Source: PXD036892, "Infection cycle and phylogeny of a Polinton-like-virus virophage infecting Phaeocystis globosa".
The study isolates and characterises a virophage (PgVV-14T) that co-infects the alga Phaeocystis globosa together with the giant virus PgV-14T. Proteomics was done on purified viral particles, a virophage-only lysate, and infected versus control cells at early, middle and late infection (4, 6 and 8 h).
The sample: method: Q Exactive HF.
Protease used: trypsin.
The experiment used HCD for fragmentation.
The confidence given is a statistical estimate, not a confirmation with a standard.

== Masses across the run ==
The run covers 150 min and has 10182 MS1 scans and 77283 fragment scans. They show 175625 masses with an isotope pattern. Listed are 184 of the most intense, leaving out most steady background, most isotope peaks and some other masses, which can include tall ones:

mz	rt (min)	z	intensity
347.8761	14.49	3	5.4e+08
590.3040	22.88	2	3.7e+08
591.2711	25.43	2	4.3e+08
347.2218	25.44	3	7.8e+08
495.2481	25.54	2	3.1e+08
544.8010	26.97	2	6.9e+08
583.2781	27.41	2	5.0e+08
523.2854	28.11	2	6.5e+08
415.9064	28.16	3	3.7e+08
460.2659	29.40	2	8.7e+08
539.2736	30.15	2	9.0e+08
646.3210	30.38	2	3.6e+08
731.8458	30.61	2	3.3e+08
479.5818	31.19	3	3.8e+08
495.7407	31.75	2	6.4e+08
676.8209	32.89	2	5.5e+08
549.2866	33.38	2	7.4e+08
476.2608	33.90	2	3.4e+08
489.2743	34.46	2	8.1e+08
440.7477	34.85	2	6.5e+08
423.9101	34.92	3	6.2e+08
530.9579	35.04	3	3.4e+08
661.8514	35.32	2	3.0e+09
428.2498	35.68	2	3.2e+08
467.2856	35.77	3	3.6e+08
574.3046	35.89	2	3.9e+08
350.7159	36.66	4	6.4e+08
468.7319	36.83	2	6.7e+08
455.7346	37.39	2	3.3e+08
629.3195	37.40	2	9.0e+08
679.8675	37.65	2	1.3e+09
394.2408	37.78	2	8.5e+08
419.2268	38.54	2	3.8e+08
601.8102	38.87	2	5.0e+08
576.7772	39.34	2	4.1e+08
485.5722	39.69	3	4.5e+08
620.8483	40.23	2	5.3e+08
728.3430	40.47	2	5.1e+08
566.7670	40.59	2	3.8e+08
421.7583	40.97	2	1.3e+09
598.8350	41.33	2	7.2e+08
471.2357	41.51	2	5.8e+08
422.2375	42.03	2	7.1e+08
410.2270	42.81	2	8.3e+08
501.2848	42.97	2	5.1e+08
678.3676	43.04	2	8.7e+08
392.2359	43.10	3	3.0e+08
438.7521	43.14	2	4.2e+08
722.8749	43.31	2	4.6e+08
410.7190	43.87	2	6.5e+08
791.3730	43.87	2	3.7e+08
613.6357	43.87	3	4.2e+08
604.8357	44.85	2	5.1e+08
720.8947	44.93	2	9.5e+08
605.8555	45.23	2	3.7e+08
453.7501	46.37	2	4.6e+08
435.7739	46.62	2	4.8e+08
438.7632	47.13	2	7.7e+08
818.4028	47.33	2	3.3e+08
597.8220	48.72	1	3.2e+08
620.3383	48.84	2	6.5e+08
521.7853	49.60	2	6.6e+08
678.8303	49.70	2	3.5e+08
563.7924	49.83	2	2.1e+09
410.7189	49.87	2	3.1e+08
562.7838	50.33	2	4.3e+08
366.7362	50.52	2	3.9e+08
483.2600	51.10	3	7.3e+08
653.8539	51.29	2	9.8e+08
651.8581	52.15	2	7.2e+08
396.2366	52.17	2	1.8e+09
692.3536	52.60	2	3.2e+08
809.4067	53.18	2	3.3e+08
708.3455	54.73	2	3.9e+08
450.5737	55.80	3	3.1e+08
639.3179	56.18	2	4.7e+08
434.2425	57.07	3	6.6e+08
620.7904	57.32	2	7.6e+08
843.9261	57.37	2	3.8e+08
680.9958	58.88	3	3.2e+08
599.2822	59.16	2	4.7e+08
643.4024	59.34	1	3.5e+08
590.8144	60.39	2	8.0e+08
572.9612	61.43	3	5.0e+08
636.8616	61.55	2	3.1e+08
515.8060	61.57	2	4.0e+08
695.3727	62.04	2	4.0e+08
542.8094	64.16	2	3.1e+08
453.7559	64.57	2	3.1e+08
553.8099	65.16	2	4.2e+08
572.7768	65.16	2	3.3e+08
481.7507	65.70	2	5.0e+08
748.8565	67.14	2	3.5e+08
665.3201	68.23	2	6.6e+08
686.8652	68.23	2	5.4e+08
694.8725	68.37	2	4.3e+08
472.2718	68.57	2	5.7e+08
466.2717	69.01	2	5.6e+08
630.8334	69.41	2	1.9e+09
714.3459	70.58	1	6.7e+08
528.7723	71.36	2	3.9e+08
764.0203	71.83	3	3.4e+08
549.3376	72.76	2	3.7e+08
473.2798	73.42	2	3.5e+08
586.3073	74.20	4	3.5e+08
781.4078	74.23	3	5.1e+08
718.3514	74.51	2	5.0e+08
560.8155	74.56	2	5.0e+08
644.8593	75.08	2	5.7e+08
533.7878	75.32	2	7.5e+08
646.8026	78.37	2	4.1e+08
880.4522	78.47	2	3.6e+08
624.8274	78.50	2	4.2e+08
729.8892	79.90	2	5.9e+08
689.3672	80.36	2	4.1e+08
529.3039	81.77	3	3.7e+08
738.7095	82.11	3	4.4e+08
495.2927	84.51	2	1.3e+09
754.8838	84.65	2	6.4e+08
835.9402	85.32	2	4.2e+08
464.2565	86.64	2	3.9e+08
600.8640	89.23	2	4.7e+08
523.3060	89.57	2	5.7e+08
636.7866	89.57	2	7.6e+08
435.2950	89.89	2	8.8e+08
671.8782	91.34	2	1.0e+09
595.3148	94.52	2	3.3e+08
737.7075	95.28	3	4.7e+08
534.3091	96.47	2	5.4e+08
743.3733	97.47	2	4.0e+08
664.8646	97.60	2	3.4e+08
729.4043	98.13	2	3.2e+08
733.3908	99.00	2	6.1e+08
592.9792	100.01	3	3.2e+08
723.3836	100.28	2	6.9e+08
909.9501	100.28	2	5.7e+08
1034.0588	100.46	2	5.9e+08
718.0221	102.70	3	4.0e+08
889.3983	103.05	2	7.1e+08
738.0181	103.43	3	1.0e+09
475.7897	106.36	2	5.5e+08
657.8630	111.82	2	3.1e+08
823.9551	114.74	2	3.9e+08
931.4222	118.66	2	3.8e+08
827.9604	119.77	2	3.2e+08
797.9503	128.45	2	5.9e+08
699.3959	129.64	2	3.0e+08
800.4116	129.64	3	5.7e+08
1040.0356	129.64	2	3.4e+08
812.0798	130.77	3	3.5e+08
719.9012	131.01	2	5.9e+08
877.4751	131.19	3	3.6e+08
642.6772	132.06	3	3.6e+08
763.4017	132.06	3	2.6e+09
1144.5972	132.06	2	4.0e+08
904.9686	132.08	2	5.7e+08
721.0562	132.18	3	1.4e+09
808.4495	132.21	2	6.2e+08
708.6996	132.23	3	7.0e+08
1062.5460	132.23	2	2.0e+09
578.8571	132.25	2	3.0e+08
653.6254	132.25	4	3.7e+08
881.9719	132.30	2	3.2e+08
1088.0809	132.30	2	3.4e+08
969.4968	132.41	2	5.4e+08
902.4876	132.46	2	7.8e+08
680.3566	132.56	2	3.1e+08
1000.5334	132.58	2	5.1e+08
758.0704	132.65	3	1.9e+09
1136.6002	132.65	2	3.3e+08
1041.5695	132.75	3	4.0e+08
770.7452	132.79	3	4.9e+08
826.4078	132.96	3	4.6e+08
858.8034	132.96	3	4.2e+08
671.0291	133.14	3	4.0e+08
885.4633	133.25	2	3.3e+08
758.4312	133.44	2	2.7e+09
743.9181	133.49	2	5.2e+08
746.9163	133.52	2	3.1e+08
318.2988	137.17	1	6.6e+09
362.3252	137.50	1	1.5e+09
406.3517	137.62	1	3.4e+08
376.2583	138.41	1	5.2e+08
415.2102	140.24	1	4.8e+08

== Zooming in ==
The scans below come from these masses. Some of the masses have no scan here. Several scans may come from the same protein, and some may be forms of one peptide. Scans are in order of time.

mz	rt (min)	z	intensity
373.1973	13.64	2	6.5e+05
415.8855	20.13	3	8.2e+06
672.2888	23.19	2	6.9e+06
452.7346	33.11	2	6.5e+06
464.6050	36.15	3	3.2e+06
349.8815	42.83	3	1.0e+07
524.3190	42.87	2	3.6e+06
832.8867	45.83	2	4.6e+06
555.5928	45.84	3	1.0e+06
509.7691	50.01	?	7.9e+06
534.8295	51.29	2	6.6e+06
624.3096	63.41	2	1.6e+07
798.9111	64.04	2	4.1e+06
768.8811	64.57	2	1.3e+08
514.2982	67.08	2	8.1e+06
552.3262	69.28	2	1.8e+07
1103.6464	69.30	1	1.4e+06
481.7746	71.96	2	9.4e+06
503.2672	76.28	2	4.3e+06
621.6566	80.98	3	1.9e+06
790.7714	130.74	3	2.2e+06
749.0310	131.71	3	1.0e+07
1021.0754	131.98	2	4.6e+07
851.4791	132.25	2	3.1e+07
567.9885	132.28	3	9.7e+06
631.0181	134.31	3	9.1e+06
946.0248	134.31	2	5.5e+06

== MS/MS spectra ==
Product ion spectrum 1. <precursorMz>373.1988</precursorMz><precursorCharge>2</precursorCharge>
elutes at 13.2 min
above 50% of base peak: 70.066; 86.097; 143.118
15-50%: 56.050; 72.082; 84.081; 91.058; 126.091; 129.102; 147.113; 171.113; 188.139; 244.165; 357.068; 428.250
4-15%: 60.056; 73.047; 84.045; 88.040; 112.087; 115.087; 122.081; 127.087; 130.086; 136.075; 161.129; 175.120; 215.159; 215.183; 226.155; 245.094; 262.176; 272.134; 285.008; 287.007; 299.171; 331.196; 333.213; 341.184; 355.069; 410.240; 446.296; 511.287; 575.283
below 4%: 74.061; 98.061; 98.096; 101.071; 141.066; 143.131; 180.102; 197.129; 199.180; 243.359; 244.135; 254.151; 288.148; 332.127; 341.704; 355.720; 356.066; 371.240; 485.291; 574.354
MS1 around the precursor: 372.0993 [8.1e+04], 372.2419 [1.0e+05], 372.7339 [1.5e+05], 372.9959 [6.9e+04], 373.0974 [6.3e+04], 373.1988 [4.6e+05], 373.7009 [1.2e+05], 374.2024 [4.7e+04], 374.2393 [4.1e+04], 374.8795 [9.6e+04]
Leading candidate: GLM[+15.9949]PSPK
Reliability: almost certain, 99%
Source protein: Ribosomal protein (PANT1444_LOCUS6921, A0A7S0EE90, Phaeocystis antarctica)
Explained peaks: y1 = 147.113; y2 = 244.165; y3 = 331.196; y4 = 428.250; y5 = 575.283; y5²⁺ = 288.148; b2 = 171.113; y1-H2O = 129.102; y1-NH3 = 130.086; y2-H2O = 226.155; y4-H2O = 410.240; y5-CH4SO = 511.287; b3-CH4SO = 254.151; a2 = 143.118; M[+15.9949]P internal = 245.094; M[+15.9949]PS internal = 332.127; immonium P = 70.066; immonium K-NH3 = 84.081; immonium L/I = 86.097

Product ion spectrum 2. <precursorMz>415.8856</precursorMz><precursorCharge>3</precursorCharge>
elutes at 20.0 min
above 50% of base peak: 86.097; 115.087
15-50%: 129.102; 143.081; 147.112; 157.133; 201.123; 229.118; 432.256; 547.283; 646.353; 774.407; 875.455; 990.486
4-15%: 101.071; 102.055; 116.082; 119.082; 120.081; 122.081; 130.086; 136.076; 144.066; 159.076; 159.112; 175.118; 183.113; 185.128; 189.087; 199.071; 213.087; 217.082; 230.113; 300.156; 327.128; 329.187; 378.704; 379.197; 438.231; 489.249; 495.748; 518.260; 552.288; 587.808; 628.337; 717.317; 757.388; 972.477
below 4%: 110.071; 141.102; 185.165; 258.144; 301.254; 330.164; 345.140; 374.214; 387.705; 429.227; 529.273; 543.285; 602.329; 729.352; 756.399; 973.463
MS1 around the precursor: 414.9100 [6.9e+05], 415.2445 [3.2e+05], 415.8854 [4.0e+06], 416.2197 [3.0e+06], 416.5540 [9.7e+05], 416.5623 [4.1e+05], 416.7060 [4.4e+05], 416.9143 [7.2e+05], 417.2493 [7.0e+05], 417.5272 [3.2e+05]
Leading candidate: AALDTQVDREK
Reliability: almost certain, 99%
Source protein: Ribosomal protein (PANT1444_LOCUS6921, A0A7S0EE90, Phaeocystis antarctica)
Explained peaks: y1 = 147.112; y3 = 432.256; y4 = 547.283; y5 = 646.353; y6 = 774.407; y6²⁺ = 387.705; y7 = 875.455; y7²⁺ = 438.231; y8 = 990.486; y8²⁺ = 495.748; y9²⁺ = 552.288; y10²⁺ = 587.808; b2 = 143.081; y1-H2O = 129.102; y1-NH3 = 130.086; y2-H2O = 258.144; y4-H2O = 529.273; y5-H2O = 628.337; y6-H2O = 756.399; y6-NH3 = 757.388; y6-H2O²⁺ = 378.704; y6-NH3²⁺ = 379.197; y7-H2O²⁺ = 429.227; y8-H2O = 972.477; y8-NH3 = 973.463; y9-H2O²⁺ = 543.285; a2 = 115.087; AL-CO internal = 157.133; AL internal = 185.128; DT-CO internal = 189.087; DT-H2O internal = 199.071; LD-CO internal = 201.123; DT internal = 217.082; LD internal = 229.118; TQ internal = 230.113; ALD internal = 300.156; DTQ-H2O internal = 327.128; LDT internal = 330.164; DTQ internal = 345.140; immonium L/I = 86.097; immonium Q = 101.071; immonium E = 102.055

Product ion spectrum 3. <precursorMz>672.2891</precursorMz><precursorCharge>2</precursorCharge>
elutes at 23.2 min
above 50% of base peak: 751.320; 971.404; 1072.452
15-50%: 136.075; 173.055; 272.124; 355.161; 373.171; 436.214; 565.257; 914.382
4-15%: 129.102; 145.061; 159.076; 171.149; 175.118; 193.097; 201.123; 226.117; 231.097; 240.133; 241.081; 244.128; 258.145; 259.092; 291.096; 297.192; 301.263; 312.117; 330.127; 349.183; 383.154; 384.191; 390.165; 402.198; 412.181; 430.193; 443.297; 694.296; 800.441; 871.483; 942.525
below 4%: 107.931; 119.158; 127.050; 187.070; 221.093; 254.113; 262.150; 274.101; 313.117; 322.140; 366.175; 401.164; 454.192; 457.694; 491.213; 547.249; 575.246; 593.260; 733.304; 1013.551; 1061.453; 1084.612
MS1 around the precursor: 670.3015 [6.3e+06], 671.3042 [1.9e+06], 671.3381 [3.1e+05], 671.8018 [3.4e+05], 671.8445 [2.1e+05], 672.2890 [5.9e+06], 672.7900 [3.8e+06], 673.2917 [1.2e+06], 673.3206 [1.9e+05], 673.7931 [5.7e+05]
Leading candidate: DGVTGYGEESSSR
Reliability: almost certain, 99%
Source protein: Plastid lipid-associated protein/fibrillin conserved domain-containing protein (PANT1444_LOCUS8647, A0A7S0HLU9, Phaeocystis antarctica)
Explained peaks: y1 = 175.118; y2 = 262.150; y3 = 349.183; y4 = 436.214; y5 = 565.257; y6 = 694.296; y7 = 751.320; y8 = 914.382; y8²⁺ = 457.694; y9 = 971.404; y10 = 1072.452; b2 = 173.055; b3 = 272.124; b4 = 373.171; b5 = 430.193; b6 = 593.260; y5-H2O = 547.249; y7-H2O = 733.304; b3-H2O = 254.113; b4-H2O = 355.161; b5-H2O = 412.181; b6-H2O = 575.246; a2 = 145.061; a3 = 244.128; a5 = 402.198; TG internal = 159.076; GE internal = 187.070; GY-CO internal = 193.097; VT internal = 201.123; GY internal = 221.093; EE-CO internal = 231.097; GVT-H2O internal = 240.133; EE-H2O internal = 241.081; GVT internal = 258.145; EE internal = 259.092; TGY internal = 322.140; immonium Y = 136.075

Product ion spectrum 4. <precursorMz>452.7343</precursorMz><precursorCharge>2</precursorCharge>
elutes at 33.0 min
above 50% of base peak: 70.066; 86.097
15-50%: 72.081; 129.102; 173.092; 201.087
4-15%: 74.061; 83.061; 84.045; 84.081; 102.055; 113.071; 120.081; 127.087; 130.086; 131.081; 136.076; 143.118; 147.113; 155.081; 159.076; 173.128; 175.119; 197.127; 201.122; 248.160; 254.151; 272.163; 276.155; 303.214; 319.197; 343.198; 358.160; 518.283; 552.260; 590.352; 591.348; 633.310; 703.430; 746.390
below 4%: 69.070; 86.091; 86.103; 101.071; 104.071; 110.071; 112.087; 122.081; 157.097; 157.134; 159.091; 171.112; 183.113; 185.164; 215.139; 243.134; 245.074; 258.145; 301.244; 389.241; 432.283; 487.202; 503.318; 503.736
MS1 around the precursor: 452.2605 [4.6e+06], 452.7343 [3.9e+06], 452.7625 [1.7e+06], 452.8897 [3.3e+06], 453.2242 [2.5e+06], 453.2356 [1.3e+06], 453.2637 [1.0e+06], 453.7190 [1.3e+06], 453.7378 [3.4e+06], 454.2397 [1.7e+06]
Leading candidate: ASLDELEK
Reliability: highly likely, 95%
Source protein: Plastid lipid-associated protein/fibrillin conserved domain-containing protein (PANT1444_LOCUS8647, A0A7S0HLU9, Phaeocystis antarctica)
Explained peaks: y1 = 147.113; y2 = 276.155; y3 = 389.241; y4 = 518.283; y5 = 633.310; y6 = 746.390; b2 = 159.076; b3 = 272.163; y1-H2O = 129.102; y1-NH3 = 130.086; y2-H2O = 258.145; b3-H2O = 254.151; a2 = 131.081; LDE internal = 358.160; DELE internal = 487.202; immonium E-H2O = 84.045; immonium K-NH3 = 84.081; immonium L/I = 86.097; immonium E = 102.055

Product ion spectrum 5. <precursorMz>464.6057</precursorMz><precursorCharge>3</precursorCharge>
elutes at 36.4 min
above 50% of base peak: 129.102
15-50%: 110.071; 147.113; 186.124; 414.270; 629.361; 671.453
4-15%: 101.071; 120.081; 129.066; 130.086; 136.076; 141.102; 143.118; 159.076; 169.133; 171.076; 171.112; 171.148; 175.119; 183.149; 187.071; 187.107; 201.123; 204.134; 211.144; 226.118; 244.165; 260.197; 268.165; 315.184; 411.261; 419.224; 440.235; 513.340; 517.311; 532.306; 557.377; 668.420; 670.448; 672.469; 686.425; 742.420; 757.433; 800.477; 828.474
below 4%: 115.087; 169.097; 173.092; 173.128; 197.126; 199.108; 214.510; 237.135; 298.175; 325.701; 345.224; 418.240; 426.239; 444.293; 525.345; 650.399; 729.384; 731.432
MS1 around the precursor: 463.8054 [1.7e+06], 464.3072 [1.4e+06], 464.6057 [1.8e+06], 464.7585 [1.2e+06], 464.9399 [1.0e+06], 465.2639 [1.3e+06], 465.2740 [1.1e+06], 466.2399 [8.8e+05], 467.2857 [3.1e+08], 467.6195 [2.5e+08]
Leading candidate: TDKQGIVHVPIGK
Reliability: almost certain, 99%
Source protein: Ribosomal protein (PANT1444_LOCUS6921, A0A7S0EE90, Phaeocystis antarctica)
Explained peaks: y1 = 147.113; y2 = 204.134; y4 = 414.270; y5 = 513.340; y6 = 650.399; y6²⁺ = 325.701; b3²⁺ = 173.092; b8²⁺ = 440.235; y1-H2O = 129.102; y1-NH3 = 130.086; y2-H2O = 186.124; y2-NH3 = 187.107; PIG internal = 268.165; immonium Q = 101.071; immonium H = 110.071

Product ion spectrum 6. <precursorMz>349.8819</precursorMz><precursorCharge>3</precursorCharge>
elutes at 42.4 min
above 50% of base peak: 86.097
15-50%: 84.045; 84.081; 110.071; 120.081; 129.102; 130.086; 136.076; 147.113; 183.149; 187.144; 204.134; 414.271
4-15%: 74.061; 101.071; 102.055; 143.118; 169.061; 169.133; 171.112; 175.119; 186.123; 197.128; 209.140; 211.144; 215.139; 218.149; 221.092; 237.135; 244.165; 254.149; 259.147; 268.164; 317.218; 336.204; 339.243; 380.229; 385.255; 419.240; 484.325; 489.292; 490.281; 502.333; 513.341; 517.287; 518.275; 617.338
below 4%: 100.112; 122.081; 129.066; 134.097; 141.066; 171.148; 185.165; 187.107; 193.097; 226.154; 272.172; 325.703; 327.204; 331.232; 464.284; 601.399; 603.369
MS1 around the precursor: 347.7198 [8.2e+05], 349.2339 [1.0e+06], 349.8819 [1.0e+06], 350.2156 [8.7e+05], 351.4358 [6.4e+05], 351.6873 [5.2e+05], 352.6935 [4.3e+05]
Against scan 5, the neutral mass is about 344.17 Da lighter. Shared peaks include that scan's y1, y2, y4, y5 and y6²⁺.
Leading candidate: QGIVHVPIGK
Reliability: almost certain, 99%
Source protein: Ribosomal protein (PANT1444_LOCUS6921, A0A7S0EE90, Phaeocystis antarctica)
Explained peaks: y1 = 147.113; y1²⁺ = 74.061; y2 = 204.134; y3 = 317.218; y4 = 414.271; y5 = 513.341; y6²⁺ = 325.703; y1-H2O = 129.102; y1-NH3 = 130.086; y2-H2O = 186.123; y2-NH3 = 187.107; b2-NH3 = 169.061; b4-H2O = 380.229; b5-H2O = 517.287; b5-NH3 = 518.275; b5-H2O²⁺ = 259.147; b6-NH3 = 617.338; a1 = 101.071; GI-CO internal = 143.118; VP-CO internal = 169.133; GI internal = 171.112; PI-CO internal = 183.149; VP internal = 197.128; VH-CO internal = 209.140; PI internal = 211.144; VH internal = 237.135; PIG internal = 268.164; VHV internal = 336.204; immonium Q-NH3 = 84.045; immonium K-NH3 = 84.081; immonium L/I = 86.097; immonium H = 110.071

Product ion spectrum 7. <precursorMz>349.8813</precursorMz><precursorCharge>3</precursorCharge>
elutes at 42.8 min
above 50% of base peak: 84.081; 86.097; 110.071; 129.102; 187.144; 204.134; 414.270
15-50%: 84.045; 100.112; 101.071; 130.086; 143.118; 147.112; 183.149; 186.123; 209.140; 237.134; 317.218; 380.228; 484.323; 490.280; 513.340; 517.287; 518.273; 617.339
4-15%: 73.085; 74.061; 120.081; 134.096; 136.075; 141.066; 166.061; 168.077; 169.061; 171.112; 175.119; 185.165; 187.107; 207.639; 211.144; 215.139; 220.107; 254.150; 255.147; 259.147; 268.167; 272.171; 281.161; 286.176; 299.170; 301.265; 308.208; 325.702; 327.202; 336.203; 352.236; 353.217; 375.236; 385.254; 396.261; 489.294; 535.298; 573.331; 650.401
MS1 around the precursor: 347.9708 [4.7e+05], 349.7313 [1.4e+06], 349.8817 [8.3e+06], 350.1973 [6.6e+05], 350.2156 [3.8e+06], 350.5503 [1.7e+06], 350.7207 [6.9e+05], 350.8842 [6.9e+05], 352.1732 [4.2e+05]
Same precursor as scan 6 and at about the same time. Shared peaks include scan 6's y1, y1²⁺, y2, y3, y4, y5 and y6²⁺.
Leading candidate: QGIVHVPIGK
Reliability: almost certain, 99%
Source protein: Ribosomal protein (PANT1444_LOCUS6921, A0A7S0EE90, Phaeocystis antarctica)
Explained peaks: y1 = 147.112; y1²⁺ = 74.061; y2 = 204.134; y3 = 317.218; y4 = 414.270; y4²⁺ = 207.639; y5 = 513.340; y6 = 650.401; y6²⁺ = 325.702; y7²⁺ = 375.236; b3 = 299.170; b5 = 535.298; y1-H2O = 129.102; y1-NH3 = 130.086; y2-H2O = 186.123; y2-NH3 = 187.107; y4-H2O = 396.261; b2-H2O = 168.077; b2-NH3 = 169.061; b3-H2O = 281.161; b4-H2O = 380.228; b5-H2O = 517.287; b5-NH3 = 518.273; b5-H2O²⁺ = 259.147; b6-NH3 = 617.339; a1 = 101.071; GI-CO internal = 143.118; GI internal = 171.112; PI-CO internal = 183.149; VH-CO internal = 209.140; PI internal = 211.144; VH internal = 237.134; PIG internal = 268.167; VHV internal = 336.203; immonium Q-NH3 = 84.045; immonium K-NH3 = 84.081; immonium L/I = 86.097; immonium H = 110.071

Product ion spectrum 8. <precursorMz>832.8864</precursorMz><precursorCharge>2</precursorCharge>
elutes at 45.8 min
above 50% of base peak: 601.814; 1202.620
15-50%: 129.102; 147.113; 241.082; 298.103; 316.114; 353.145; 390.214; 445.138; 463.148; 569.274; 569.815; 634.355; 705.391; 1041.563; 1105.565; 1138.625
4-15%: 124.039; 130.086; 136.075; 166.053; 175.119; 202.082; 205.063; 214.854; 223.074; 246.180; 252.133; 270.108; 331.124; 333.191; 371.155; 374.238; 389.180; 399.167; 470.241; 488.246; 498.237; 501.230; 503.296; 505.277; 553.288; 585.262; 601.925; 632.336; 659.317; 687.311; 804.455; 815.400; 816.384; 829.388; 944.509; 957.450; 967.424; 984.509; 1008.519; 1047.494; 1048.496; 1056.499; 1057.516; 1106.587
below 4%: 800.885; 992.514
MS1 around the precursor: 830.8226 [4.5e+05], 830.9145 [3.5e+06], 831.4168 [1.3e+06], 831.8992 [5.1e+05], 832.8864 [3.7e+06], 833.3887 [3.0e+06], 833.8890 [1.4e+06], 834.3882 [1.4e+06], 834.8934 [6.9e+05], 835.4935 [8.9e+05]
Leading candidate: EEGM[+15.9949]PPGM[+15.9949]VAPYQVK
Reliability: almost certain, 99%
Source protein: CobW C-terminal domain-containing protein (PANT1444_LOCUS19898, A0A7S0NEY4, Phaeocystis antarctica)
Explained peaks: y1 = 147.113; y2 = 246.180; y3 = 374.238; y5 = 634.355; y6 = 705.391; y7 = 804.455; y9 = 1008.519; y10 = 1105.565; y10²⁺ = 553.288; y11 = 1202.620; y11²⁺ = 601.814; b3 = 316.114; b4 = 463.148; y1-H2O = 129.102; y1-NH3 = 130.086; y10-CH4SO = 1041.563; y11-CH4SO = 1138.625; y11-CH4SO²⁺ = 569.815; b2-H2O = 241.082; b3-H2O = 298.103; b4-H2O = 445.138; p-CH4SO²⁺ = 800.885; GM[+15.9949] internal = 205.063; PPG internal = 252.133; PYQ internal = 389.180; GM[+15.9949]PP internal = 399.167; PYQV internal = 488.246; PPGM[+15.9949]V internal = 498.237; PPGM[+15.9949]VA internal = 569.274; immonium Y = 136.075

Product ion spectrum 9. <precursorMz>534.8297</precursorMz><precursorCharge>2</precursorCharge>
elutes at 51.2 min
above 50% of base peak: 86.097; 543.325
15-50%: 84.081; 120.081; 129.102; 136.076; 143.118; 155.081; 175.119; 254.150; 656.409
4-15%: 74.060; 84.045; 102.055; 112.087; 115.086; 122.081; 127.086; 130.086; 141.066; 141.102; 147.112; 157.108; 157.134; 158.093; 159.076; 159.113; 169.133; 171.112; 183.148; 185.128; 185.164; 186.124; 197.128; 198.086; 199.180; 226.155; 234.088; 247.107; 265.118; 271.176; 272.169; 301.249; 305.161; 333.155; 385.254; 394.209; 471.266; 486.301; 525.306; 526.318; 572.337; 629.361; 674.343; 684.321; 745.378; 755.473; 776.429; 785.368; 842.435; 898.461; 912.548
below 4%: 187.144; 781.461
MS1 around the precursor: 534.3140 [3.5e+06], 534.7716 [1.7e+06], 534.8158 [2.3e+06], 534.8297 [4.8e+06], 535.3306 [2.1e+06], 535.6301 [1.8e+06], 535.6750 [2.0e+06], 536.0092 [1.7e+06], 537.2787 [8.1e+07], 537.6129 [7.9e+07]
Leading candidate: RPLELATLR
Reliability: about even, 60%
Source protein: Uncharacterized protein (PANT1444_LOCUS12978, A0A7S0HQA0, Phaeocystis antarctica), if the peptide is right
Explained peaks: y1 = 175.119; y8 = 912.548; b7 = 781.461; y1-H2O = 157.108; y1-NH3 = 158.093; y2-NH3 = 271.176; p-NH3²⁺ = 526.318; immonium T = 74.060; immonium E-H2O = 84.045; immonium L/I = 86.097; immonium E = 102.055; immonium R-NH3 = 112.087

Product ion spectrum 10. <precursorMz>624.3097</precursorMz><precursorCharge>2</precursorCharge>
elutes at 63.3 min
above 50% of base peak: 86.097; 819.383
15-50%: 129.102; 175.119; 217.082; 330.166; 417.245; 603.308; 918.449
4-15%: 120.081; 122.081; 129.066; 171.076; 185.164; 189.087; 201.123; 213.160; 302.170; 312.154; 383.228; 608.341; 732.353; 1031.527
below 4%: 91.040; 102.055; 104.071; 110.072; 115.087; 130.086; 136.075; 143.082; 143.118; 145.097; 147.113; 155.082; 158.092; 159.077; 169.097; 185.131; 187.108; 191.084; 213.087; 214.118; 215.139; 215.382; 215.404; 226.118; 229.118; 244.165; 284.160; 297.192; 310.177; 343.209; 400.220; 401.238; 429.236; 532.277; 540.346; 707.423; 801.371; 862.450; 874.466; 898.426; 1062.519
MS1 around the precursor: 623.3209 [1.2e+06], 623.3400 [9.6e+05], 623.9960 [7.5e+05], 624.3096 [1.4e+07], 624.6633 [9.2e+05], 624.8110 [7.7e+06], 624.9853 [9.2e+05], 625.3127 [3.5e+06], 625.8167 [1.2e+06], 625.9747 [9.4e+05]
Leading candidate: TDLVSEADLER
Reliability: almost certain, 99%
Source protein: CobW C-terminal domain-containing protein (PANT1444_LOCUS19898, A0A7S0NEY4, Phaeocystis antarctica)
Explained peaks: y1 = 175.119; y3 = 417.245; y4 = 532.277; y5 = 603.308; y6 = 732.353; y7 = 819.383; y8 = 918.449; y9 = 1031.527; b2 = 217.082; b3 = 330.166; b4 = 429.236; y1-NH3 = 158.092; y3-NH3 = 400.220; y7-H2O = 801.371; b3-H2O = 312.154; a2 = 189.087; a3 = 302.170; a4 = 401.238; VS-H2O internal = 169.097; LV-CO internal = 185.164; VS internal = 187.108; DL-CO internal = 201.123; LV internal = 213.160; DL internal = 229.118; immonium L/I = 86.097; immonium E = 102.055

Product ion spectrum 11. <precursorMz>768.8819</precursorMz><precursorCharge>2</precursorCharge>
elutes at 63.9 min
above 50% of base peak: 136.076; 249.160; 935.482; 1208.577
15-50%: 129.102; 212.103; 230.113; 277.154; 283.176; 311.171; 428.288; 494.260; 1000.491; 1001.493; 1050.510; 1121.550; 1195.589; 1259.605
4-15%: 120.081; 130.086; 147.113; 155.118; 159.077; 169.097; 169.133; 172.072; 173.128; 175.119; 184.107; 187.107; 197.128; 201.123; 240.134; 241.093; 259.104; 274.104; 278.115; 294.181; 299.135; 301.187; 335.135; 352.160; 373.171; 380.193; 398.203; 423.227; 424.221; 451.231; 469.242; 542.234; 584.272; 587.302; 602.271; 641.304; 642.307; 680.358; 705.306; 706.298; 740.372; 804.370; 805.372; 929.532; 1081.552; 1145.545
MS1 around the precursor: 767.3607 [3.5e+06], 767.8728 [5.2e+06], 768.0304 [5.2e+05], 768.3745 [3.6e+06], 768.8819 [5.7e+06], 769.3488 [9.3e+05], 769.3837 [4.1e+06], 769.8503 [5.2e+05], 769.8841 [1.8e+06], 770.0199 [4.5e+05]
Leading candidate: AGTVSADP[+15.9949]AASVAEFK
Reliability: more likely than not, 70%
Source protein: Ribosomal protein (PANT1444_LOCUS6921, A0A7S0EE90, Phaeocystis antarctica), if the peptide is right
Explained peaks: y1 = 147.113; y2 = 294.181; y3 = 423.227; y4 = 494.260; y6 = 680.358; y9 = 935.482; y10 = 1050.510; y11 = 1121.550; y12 = 1208.577; b3 = 230.113; y1-H2O = 129.102; y1-NH3 = 130.086; y2-NH3 = 277.154; b3-H2O = 212.103; b4-H2O = 311.171; b5-H2O = 398.203; b6-H2O = 469.242; b7-H2O = 584.272; GT internal = 159.077; VS-H2O internal = 169.097; TV-CO internal = 173.128; VS internal = 187.107; TV internal = 201.123; SAD internal = 274.104; VSAD internal = 373.171; immonium F = 120.081

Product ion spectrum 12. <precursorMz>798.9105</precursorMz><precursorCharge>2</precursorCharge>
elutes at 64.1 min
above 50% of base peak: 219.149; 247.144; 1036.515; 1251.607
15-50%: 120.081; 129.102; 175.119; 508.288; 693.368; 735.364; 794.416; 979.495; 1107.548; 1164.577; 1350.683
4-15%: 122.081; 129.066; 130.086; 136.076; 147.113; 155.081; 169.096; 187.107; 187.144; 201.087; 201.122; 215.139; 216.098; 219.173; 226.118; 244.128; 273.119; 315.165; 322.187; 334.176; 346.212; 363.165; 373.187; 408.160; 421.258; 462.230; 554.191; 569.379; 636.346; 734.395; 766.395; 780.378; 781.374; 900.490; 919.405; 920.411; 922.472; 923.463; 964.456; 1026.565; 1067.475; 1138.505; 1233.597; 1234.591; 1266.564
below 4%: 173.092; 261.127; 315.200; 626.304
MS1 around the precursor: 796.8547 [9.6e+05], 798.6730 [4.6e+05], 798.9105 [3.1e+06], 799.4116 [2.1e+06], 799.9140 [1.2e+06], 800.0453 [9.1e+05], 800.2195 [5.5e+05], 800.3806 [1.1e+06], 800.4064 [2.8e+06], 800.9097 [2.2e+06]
Leading candidate: VFVSGAGGQTGQSVFR
Reliability: almost certain, 99%
Source protein: NAD(P)-binding domain-containing protein (PANT1444_LOCUS135, A0A7S0DWH7, Phaeocystis antarctica)
Explained peaks: y1 = 175.119; y2 = 322.187; y3 = 421.258; y4 = 508.288; y5 = 636.346; y6 = 693.368; y7 = 794.416; y8 = 922.472; y9 = 979.495; y10 = 1036.515; y11 = 1107.548; y12 = 1164.577; y13 = 1251.607; y13²⁺ = 626.304; y14 = 1350.683; b2 = 247.144; b3 = 346.212; y13-H2O = 1233.597; a2 = 219.149; GA internal = 129.066; VS-H2O internal = 169.096; VS internal = 187.107; QS internal = 216.098; VSG-H2O internal = 226.118; VSG internal = 244.128; GQS internal = 273.119; QSV internal = 315.165; FVS internal = 334.176; QSVF internal = 462.230; immonium F = 120.081; y13-H2O isotope = 1234.591

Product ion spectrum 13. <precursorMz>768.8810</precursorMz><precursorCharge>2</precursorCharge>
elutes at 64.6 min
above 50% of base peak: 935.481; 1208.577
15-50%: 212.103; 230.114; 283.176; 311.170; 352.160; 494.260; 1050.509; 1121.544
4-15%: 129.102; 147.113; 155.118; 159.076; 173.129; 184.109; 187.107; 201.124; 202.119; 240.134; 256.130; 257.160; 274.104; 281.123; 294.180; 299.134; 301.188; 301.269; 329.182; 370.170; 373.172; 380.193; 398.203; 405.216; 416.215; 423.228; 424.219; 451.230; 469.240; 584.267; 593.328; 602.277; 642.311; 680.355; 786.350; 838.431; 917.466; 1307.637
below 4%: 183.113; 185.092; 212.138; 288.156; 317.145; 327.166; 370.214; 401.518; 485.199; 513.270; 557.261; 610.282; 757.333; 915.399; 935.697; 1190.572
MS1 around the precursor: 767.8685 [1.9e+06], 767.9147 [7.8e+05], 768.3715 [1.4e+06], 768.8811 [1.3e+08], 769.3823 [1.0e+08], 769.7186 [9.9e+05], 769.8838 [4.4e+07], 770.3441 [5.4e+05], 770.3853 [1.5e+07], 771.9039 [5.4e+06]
Leading candidate: AGTVSADP[+15.9949]AASVAEFK
Reliability: about even, 50%
Source protein: Ribosomal protein (PANT1444_LOCUS6921, A0A7S0EE90, Phaeocystis antarctica), if the peptide is right
Explained peaks: y1 = 147.113; y2 = 294.180; y4 = 494.260; y5 = 593.328; y6 = 680.355; y9 = 935.481; y10 = 1050.509; y11 = 1121.544; y12 = 1208.577; y13 = 1307.637; b3 = 230.114; b4 = 329.182; b5 = 416.215; b7 = 602.277; y1-H2O = 129.102; y3-H2O = 405.216; y9-H2O = 917.466; y12-H2O = 1190.572; b3-H2O = 212.103; b4-H2O = 311.170; b5-H2O = 398.203; b6-H2O = 469.240; b7-H2O = 584.267; a3 = 202.119; a4 = 301.188; GT internal = 159.076; TV-CO internal = 173.129; TV-H2O internal = 183.113; P[+15.9949]A internal = 185.092; VS internal = 187.107; TV internal = 201.124; P[+15.9949]AA internal = 256.130; SAD internal = 274.104; TVS internal = 288.156; VSAD internal = 373.172; P[+15.9949]AASVA internal = 513.270

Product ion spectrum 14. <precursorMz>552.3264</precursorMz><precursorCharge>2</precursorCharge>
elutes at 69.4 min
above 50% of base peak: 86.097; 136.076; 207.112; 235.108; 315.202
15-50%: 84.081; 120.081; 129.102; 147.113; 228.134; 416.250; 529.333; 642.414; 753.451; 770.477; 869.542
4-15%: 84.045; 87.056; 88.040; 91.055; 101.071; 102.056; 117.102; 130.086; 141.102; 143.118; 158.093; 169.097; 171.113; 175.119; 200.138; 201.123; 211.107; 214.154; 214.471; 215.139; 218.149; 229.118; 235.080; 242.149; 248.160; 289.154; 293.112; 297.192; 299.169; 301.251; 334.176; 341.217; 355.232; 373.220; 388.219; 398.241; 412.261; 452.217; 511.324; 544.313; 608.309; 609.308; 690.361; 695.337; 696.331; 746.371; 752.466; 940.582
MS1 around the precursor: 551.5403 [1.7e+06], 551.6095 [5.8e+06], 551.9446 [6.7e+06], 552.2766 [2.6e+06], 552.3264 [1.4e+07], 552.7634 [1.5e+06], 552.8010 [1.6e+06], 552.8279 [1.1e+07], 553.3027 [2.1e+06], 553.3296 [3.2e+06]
Leading candidate: YAVQLLTPAK
Reliability: almost certain, 99%
Source protein: RuvB-like helicase (PANT1444_LOCUS12995, A0A7S0HSJ1, Phaeocystis antarctica)
Explained peaks: y1 = 147.113; y2 = 218.149; y3 = 315.202; y4 = 416.250; y5 = 529.333; y6 = 642.414; y7 = 770.477; y8 = 869.542; y9 = 940.582; b2 = 235.108; b3 = 334.176; y1-H2O = 129.102; y1-NH3 = 130.086; y2-H2O = 200.138; y2-NH3 = 201.123; y3-H2O = 297.192; y4-H2O = 398.241; y5-H2O = 511.324; y7-H2O = 752.466; y7-NH3 = 753.451; a2 = 207.112; PA-CO internal = 141.102; AV-CO internal = 143.118; PA internal = 169.097; AV internal = 171.113; QL-CO internal = 214.154; LT internal = 215.139; VQ internal = 228.134; QL internal = 242.149; AVQ internal = 299.169; VQL internal = 341.217; QLL internal = 355.232; immonium Q-NH3 = 84.045; immonium K-NH3 = 84.081; immonium L/I = 86.097; immonium Q = 101.071; immonium Y = 136.076

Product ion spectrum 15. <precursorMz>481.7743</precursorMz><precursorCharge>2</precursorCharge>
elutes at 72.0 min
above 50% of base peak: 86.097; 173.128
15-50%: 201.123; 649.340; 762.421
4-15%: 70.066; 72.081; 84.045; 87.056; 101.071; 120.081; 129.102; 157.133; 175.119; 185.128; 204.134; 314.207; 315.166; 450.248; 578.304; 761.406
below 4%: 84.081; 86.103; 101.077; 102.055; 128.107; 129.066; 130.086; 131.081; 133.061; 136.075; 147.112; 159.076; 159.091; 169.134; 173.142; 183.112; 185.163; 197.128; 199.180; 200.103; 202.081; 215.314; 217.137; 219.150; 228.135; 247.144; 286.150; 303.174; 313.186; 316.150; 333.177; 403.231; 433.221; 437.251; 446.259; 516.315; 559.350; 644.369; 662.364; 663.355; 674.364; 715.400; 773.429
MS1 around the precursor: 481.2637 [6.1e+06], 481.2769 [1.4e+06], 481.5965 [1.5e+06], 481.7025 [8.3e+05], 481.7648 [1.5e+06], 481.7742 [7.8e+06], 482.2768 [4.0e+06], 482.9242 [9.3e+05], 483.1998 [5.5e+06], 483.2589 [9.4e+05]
Leading candidate: SLIAQFQR
Reliability: almost certain, 99%
Source protein: Plastid lipid-associated protein/fibrillin conserved domain-containing protein (PANT1444_LOCUS8647, A0A7S0HLU9, Phaeocystis antarctica)
Explained peaks: y1 = 175.119; y2 = 303.174; y3 = 450.248; y4 = 578.304; y5 = 649.340; y6 = 762.421; b2 = 201.123; b3 = 314.207; y2-NH3 = 286.150; y3-NH3 = 433.221; b2-H2O = 183.112; a2 = 173.128; IA-CO internal = 157.133; IA internal = 185.128; AQ internal = 200.103; IAQ internal = 313.186; immonium Q-NH3 = 84.045; immonium L/I = 86.097; immonium Q = 101.071; immonium F = 120.081

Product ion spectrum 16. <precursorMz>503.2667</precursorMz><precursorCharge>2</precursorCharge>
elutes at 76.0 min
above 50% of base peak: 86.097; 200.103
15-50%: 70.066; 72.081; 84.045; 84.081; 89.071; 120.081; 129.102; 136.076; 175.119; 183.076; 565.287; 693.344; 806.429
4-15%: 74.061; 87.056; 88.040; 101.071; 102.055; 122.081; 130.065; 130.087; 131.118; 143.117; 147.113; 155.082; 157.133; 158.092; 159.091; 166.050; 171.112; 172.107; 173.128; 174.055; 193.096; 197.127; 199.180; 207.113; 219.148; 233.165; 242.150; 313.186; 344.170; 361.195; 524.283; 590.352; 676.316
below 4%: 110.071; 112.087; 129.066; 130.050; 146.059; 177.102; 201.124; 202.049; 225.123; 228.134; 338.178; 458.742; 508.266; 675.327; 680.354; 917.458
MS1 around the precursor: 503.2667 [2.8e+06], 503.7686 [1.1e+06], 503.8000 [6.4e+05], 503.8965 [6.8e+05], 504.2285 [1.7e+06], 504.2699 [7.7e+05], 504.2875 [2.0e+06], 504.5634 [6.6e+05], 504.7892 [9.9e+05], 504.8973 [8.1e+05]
Leading candidate: AQLQGFWR
Reliability: almost certain, 99%
Source protein: Plastid lipid-associated protein/fibrillin conserved domain-containing protein (PANT1444_LOCUS8647, A0A7S0HLU9, Phaeocystis antarctica)
Explained peaks: y1 = 175.119; y2 = 361.195; y3 = 508.266; y4 = 565.287; y5 = 693.344; y6 = 806.429; b2 = 200.103; b3 = 313.186; y1-NH3 = 158.092; y2-NH3 = 344.170; y5-NH3 = 676.316; y7-NH3 = 917.458; b2-NH3 = 183.076; a2 = 172.107; QL internal = 242.150; immonium Q-NH3 = 84.045; immonium L/I = 86.097; immonium Q = 101.071; immonium R-NH3 = 112.087; immonium F = 120.081; immonium W = 159.091

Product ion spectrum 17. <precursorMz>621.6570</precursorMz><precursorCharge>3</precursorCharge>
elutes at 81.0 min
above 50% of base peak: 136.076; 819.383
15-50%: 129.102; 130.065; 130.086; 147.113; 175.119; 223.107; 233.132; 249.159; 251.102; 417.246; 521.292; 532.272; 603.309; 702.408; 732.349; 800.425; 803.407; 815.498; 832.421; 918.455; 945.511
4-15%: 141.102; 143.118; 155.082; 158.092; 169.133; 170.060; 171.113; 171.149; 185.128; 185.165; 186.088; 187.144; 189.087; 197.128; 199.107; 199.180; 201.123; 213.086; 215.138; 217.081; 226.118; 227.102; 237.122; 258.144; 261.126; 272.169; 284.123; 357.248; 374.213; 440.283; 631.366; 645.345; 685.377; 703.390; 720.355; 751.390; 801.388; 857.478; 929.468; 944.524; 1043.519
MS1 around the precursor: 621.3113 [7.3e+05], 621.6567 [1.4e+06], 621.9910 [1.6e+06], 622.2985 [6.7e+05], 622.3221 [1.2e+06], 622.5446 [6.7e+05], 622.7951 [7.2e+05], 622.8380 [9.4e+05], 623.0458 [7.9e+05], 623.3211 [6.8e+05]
Against scan 10, the neutral mass is about 615.34 Da heavier. Recurring here: that scan's y1, y3, y4, y5, y6, y7 and y8. Shifted by that mass: scan 10's b2 to 832.421 (b7 here), b3 to 945.511 (b8 here).
Leading candidate: M[+15.9949]LLNKTDLVSEADLER
Reliability: almost certain, 99%
Source protein: CobW C-terminal domain-containing protein (PANT1444_LOCUS19898, A0A7S0NEY4, Phaeocystis antarctica)
Explained peaks: y1 = 175.119; y3 = 417.246; y4 = 532.272; y5 = 603.309; y6 = 732.349; y7 = 819.383; y8 = 918.455; b2 = 261.126; b3 = 374.213; b7 = 832.421; b8 = 945.511; y1-NH3 = 158.092; b2-CH4SO = 197.128; a2 = 233.132

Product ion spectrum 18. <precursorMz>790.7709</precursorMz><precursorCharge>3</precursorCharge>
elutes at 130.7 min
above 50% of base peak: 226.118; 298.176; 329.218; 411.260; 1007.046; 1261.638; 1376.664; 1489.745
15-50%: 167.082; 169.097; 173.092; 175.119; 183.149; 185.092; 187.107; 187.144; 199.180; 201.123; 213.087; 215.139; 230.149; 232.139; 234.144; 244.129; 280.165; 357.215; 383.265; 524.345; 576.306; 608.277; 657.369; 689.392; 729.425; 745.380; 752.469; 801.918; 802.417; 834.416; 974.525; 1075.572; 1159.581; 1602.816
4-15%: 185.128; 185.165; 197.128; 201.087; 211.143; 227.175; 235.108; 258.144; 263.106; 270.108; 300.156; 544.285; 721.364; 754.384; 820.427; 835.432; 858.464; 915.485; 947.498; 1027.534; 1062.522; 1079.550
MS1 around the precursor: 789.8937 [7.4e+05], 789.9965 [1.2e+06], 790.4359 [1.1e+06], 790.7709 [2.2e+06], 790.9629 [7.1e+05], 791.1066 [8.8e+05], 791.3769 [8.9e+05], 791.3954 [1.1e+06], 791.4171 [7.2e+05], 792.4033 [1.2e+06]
Leading candidate: VSGIPSLVILDGETGELITKDGR via the M+1 peak
Reliability: highly likely, 90%
Source protein: Thioredoxin domain-containing protein (PANT1444_LOCUS3038, A0A7S0E2L2, Phaeocystis antarctica)
Explained peaks: y1 = 175.119; y2 = 232.139; y5 = 576.306; y6 = 689.392; y16²⁺ = 858.464; y19²⁺ = 1007.046; b2 = 187.107; b3 = 244.129; b4 = 357.215; b2-H2O = 169.097; b3-H2O = 226.118; a4 = 329.218; SGI internal = 258.144; IPS-H2O internal = 280.165; IPS internal = 298.176; GEL internal = 300.156; IPSL internal = 411.260

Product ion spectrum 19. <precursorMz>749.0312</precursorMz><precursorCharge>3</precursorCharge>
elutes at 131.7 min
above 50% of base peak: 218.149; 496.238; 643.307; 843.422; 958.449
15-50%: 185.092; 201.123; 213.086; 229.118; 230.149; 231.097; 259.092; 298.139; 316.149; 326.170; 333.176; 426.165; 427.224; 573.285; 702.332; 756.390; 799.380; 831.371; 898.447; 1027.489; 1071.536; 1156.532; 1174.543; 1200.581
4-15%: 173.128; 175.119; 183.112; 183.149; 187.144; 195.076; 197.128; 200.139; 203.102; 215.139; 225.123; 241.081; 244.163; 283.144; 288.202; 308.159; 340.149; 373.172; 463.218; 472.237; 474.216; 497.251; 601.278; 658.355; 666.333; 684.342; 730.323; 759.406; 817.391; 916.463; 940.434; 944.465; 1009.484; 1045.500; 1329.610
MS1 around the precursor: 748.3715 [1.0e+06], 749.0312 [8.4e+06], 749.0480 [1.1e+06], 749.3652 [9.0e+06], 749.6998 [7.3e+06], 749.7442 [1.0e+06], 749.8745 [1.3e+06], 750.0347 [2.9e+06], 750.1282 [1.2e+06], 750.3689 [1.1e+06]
Leading candidate: ETITKEDVEEIDSLFYDAK
Reliability: almost certain, 99%
Source protein: RuvB-like helicase (PANT1444_LOCUS12995, A0A7S0HSJ1, Phaeocystis antarctica)
Explained peaks: y2 = 218.149; y3 = 333.176; y4 = 496.238; y5 = 643.307; y6 = 756.390; y7 = 843.422; y8 = 958.449; y9 = 1071.536; y10 = 1200.581; y11 = 1329.610; b2 = 231.097; b7 = 817.391; b8 = 916.463; b9 = 1045.500; b10 = 1174.543; y2-H2O = 200.139; y2-NH3 = 201.123; y3-NH3 = 316.149; y8-H2O = 940.434; b2-H2O = 213.086; b3-H2O = 326.170; b7-H2O = 799.380; b8-H2O = 898.447; b9-H2O = 1027.489; b10-H2O = 1156.532; a2 = 203.102; TI-CO internal = 187.144; TI-H2O internal = 197.128; TI internal = 215.139; VE internal = 229.118; TK internal = 230.149; EE-H2O internal = 241.081; EE internal = 259.092; KED internal = 373.172; FYD internal = 426.165; DSLF internal = 463.218; KEDV internal = 472.237; TKED internal = 474.216

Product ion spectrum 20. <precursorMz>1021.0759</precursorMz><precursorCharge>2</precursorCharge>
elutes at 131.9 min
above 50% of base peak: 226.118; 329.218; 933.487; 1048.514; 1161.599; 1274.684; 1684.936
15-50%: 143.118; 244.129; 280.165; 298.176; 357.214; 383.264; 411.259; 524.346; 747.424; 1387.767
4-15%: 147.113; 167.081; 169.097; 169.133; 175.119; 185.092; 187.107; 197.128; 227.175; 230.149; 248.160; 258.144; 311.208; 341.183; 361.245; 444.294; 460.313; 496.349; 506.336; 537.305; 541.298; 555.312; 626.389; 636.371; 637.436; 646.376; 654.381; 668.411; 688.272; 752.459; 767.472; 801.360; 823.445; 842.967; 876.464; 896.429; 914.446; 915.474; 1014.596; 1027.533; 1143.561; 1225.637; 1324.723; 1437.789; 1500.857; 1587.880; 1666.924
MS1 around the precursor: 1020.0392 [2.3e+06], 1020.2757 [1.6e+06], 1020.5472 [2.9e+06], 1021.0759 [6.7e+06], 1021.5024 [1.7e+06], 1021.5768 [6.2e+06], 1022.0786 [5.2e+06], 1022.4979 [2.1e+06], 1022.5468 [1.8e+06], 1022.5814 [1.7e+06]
Leading candidate: VSGIPSLVILDGETGELITK
Reliability: more likely than not, 70%
Close rivals: VSGIPSLIVLDGETGELITK (less likely, 20%)
Source protein: Thioredoxin domain-containing protein (PANT1444_LOCUS3038, A0A7S0E2L2, Phaeocystis antarctica), if the peptide is right
Explained peaks for the leading candidate: y1 = 147.113; y2 = 248.160; y3 = 361.245; y13 = 1387.767; y14 = 1500.857; y15 = 1587.880; y16 = 1684.936; y16²⁺ = 842.967; b2 = 187.107; b3 = 244.129; b4 = 357.214; b6 = 541.298; b7 = 654.381; y2-H2O = 230.149; y16-H2O = 1666.924; b2-H2O = 169.097; b3-H2O = 226.118; b7-H2O = 636.371; a4 = 329.218; a7 = 626.389; SGI internal = 258.144; IPS-H2O internal = 280.165; IPS internal = 298.176; IPSL internal = 411.259

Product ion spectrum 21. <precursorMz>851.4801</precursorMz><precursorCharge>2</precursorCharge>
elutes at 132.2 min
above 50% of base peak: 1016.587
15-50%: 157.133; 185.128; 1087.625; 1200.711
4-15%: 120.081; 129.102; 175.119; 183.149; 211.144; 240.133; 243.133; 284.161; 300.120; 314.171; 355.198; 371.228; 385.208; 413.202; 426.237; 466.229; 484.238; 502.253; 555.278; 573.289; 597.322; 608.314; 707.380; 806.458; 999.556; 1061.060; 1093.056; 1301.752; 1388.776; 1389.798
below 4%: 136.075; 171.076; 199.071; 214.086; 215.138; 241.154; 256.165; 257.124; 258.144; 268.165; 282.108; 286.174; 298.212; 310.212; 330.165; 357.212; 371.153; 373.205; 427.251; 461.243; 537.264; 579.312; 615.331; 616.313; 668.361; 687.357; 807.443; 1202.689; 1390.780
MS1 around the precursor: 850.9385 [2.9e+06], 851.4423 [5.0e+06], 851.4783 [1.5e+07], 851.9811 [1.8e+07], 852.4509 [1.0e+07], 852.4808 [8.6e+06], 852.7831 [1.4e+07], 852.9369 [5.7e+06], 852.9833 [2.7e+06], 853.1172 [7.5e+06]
Leading candidate: ALESTLAPIVVFATNR
Reliability: almost certain, 99%
Source protein: RuvB-like helicase (PANT1444_LOCUS12995, A0A7S0HSJ1, Phaeocystis antarctica)
Explained peaks: y1 = 175.119; y4 = 461.243; y5 = 608.314; y6 = 707.380; y7 = 806.458; y9 = 1016.587; y10 = 1087.625; y11 = 1200.711; y12 = 1301.752; y13 = 1388.776; b2 = 185.128; b3 = 314.171; b5 = 502.253; b6 = 615.331; y9-NH3 = 999.556; y15-NH3²⁺ = 807.443; b5-H2O = 484.238; b6-H2O = 597.322; b7-H2O = 668.361; a2 = 157.133; a3 = 286.174; PI-CO internal = 183.149; PI internal = 211.144; TL internal = 215.138; LE internal = 243.133; PIV internal = 310.212; LES internal = 330.165; STLA internal = 373.205; immonium F = 120.081

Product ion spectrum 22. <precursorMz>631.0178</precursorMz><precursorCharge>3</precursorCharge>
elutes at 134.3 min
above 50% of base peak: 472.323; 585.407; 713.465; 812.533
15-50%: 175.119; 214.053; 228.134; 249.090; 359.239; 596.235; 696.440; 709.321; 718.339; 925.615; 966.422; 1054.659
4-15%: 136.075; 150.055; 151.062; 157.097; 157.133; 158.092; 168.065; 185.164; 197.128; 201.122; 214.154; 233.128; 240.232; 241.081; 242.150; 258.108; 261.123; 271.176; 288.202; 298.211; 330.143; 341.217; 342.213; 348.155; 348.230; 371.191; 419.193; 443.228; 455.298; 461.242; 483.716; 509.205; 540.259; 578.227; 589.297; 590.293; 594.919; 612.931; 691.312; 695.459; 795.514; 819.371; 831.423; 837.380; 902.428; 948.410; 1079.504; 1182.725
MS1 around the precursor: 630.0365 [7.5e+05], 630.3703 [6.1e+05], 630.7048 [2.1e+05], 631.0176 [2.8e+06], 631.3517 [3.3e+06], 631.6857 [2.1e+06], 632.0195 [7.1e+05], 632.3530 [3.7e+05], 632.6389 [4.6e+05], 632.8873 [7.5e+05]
Leading candidate: TM[+15.9949]PYSLQEIVQILAIR
Reliability: almost certain, 99%
Source protein: RuvB-like helicase (PANT1444_LOCUS12995, A0A7S0HSJ1, Phaeocystis antarctica)
Explained peaks: y1 = 175.119; y2 = 288.202; y3 = 359.239; y4 = 472.323; y5 = 585.407; y6 = 713.465; y7 = 812.533; y8 = 925.615; y9 = 1054.659; y10 = 1182.725; b2 = 249.090; b4 = 509.205; b5 = 596.235; b6 = 709.321; b7 = 837.380; b8 = 966.422; b9 = 1079.504; y1-NH3 = 158.092; y2-NH3 = 271.176; y3-NH3 = 342.213; y4-NH3 = 455.298; y6-NH3 = 696.440; y7-NH3 = 795.514; b5-H2O = 578.227; b6-H2O = 691.312; b7-H2O = 819.371; b8-CH4SO = 902.428; b8-H2O = 948.410; SL internal = 201.122; LQ-CO internal = 214.154; VQ internal = 228.134; PY-CO internal = 233.128; LQ internal = 242.150; QE internal = 258.108; PY internal = 261.123; ILA internal = 298.211; PYS-H2O internal = 330.143; IVQ internal = 341.217; PYS internal = 348.155; LQE internal = 371.191; PYSLQ internal = 589.297; PYSLQE internal = 718.339; immonium Y = 136.075

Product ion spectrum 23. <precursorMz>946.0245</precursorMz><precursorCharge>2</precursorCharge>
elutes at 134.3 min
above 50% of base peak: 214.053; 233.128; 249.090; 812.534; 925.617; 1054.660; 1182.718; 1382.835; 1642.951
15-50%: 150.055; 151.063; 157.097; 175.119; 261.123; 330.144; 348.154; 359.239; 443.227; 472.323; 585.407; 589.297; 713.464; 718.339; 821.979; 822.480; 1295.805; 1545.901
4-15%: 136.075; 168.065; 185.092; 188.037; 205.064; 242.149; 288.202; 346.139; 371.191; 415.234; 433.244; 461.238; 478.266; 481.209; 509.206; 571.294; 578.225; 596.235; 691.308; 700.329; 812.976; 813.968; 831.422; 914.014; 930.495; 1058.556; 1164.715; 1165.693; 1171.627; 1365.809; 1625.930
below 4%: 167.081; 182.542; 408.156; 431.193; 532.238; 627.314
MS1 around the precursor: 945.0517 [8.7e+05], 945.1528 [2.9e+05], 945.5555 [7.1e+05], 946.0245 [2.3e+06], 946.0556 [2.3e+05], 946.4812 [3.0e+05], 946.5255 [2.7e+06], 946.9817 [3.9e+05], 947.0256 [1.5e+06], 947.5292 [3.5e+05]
Same neutral mass as scan 22, in a different charge state and at about the same time. Shared peaks include scan 22's y3, y4, y5, y6, y7, y8, y9 and y10.
Leading candidate: TM[+15.9949]PYSLQEIVQILAIR
Reliability: almost certain, 99%
Source protein: RuvB-like helicase (PANT1444_LOCUS12995, A0A7S0HSJ1, Phaeocystis antarctica)
Explained peaks: y1 = 175.119; y2 = 288.202; y3 = 359.239; y4 = 472.323; y5 = 585.407; y6 = 713.464; y7 = 812.534; y8 = 925.617; y9 = 1054.660; y10 = 1182.718; y11 = 1295.805; y12 = 1382.835; y13 = 1545.901; y14 = 1642.951; y14²⁺ = 821.979; b2 = 249.090; b3 = 346.139; b4 = 509.206; b5 = 596.235; y10-H2O = 1164.715; y10-NH3 = 1165.693; y12-NH3 = 1365.809; y14-NH3 = 1625.930; y14-H2O²⁺ = 812.976; b2-CH4SO = 185.092; b5-CH4SO = 532.238; b5-H2O = 578.225; b6-H2O = 691.308; a4 = 481.209; p-CH4SO²⁺ = 914.014; PY-CO internal = 233.128; LQ internal = 242.149; PY internal = 261.123; PYS-H2O internal = 330.144; PYS internal = 348.154; LQE internal = 371.191; M[+15.9949]PY internal = 408.156; PYSL internal = 461.238; PYSLQ internal = 589.297; PYSLQE internal = 718.339; immonium Y = 136.075; y14²⁺ isotope = 822.480

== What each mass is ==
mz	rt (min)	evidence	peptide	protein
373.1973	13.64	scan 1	GLM[+15.9949]PSPK	Ribosomal protein (A0A7S0EE90)
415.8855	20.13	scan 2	AALDTQVDREK	Ribosomal protein (A0A7S0EE90)
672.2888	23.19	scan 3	DGVTGYGEESSSR	Plastid lipid-associated protein/fibrillin conserved domain-containing protein (A0A7S0HLU9)
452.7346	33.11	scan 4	ASLDELEK	Plastid lipid-associated protein/fibrillin conserved domain-containing protein (A0A7S0HLU9)
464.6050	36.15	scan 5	TDKQGIVHVPIGK	Ribosomal protein (A0A7S0EE90)
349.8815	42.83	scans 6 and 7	QGIVHVPIGK	Ribosomal protein (A0A7S0EE90)
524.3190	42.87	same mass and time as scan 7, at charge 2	QGIVHVPIGK	Ribosomal protein (A0A7S0EE90)
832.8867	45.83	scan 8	EEGM[+15.9949]PPGM[+15.9949]VAPYQVK	CobW C-terminal domain-containing protein (A0A7S0NEY4)
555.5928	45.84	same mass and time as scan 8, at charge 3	EEGM[+15.9949]PPGM[+15.9949]VAPYQVK	CobW C-terminal domain-containing protein (A0A7S0NEY4)
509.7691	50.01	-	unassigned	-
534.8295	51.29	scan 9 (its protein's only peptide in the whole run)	RPLELATLR (uncertain)	Uncharacterized protein (A0A7S0HQA0), if the peptide is right (rests on one peptide)
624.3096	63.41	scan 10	TDLVSEADLER	CobW C-terminal domain-containing protein (A0A7S0NEY4)
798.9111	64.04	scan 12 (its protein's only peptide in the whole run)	VFVSGAGGQTGQSVFR	NAD(P)-binding domain-containing protein (A0A7S0DWH7) (rests on one peptide)
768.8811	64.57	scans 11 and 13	AGTVSADP[+15.9949]AASVAEFK (uncertain)	Ribosomal protein (A0A7S0EE90), if the peptide is right
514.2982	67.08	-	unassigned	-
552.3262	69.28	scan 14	YAVQLLTPAK	RuvB-like helicase (A0A7S0HSJ1)
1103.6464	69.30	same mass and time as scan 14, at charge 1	YAVQLLTPAK	RuvB-like helicase (A0A7S0HSJ1)
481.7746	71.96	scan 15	SLIAQFQR	Plastid lipid-associated protein/fibrillin conserved domain-containing protein (A0A7S0HLU9)
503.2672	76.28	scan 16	AQLQGFWR	Plastid lipid-associated protein/fibrillin conserved domain-containing protein (A0A7S0HLU9)
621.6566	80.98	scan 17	M[+15.9949]LLNKTDLVSEADLER	CobW C-terminal domain-containing protein (A0A7S0NEY4)
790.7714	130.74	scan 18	VSGIPSLVILDGETGELITKDGR via the M+1 peak	Thioredoxin domain-containing protein (A0A7S0E2L2)
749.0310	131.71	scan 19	ETITKEDVEEIDSLFYDAK	RuvB-like helicase (A0A7S0HSJ1)
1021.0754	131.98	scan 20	VSGIPSLVILDGETGELITK (uncertain)	Thioredoxin domain-containing protein (A0A7S0E2L2), if the peptide is right
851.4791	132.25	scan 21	ALESTLAPIVVFATNR	RuvB-like helicase (A0A7S0HSJ1)
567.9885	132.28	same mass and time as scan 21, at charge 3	ALESTLAPIVVFATNR	RuvB-like helicase (A0A7S0HSJ1)
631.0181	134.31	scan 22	TM[+15.9949]PYSLQEIVQILAIR	RuvB-like helicase (A0A7S0HSJ1)
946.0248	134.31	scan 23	TM[+15.9949]PYSLQEIVQILAIR	RuvB-like helicase (A0A7S0HSJ1)

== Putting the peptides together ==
- Scans 1, 2, 5, 6 and 7: 4 peptides of Ribosomal protein (PANT1444_LOCUS6921, A0A7S0EE90, Phaeocystis antarctica). These scans cover residues 45-55, 171-177 and 201-213 of its 272 residues. Scans 11 and 13 may belong here too.
- Scans 3, 4, 15 and 16: 4 peptides of Plastid lipid-associated protein/fibrillin conserved domain-containing protein (PANT1444_LOCUS8647, A0A7S0HLU9, Phaeocystis antarctica). These scans cover residues 68-75, 91-98 and 110-130 of its 281 residues.
- Scans 8, 10 and 17: 3 peptides of CobW C-terminal domain-containing protein (PANT1444_LOCUS19898, A0A7S0NEY4, Phaeocystis antarctica). These scans cover residues 26-41 and 234-248 of its 268 residues.
- Scans 14, 19, 21, 22 and 23: 4 peptides of RuvB-like helicase (PANT1444_LOCUS12995, A0A7S0HSJ1, Phaeocystis antarctica). These scans cover residues 38-53, 82-97, 124-133 and 142-160 of its 175 residues.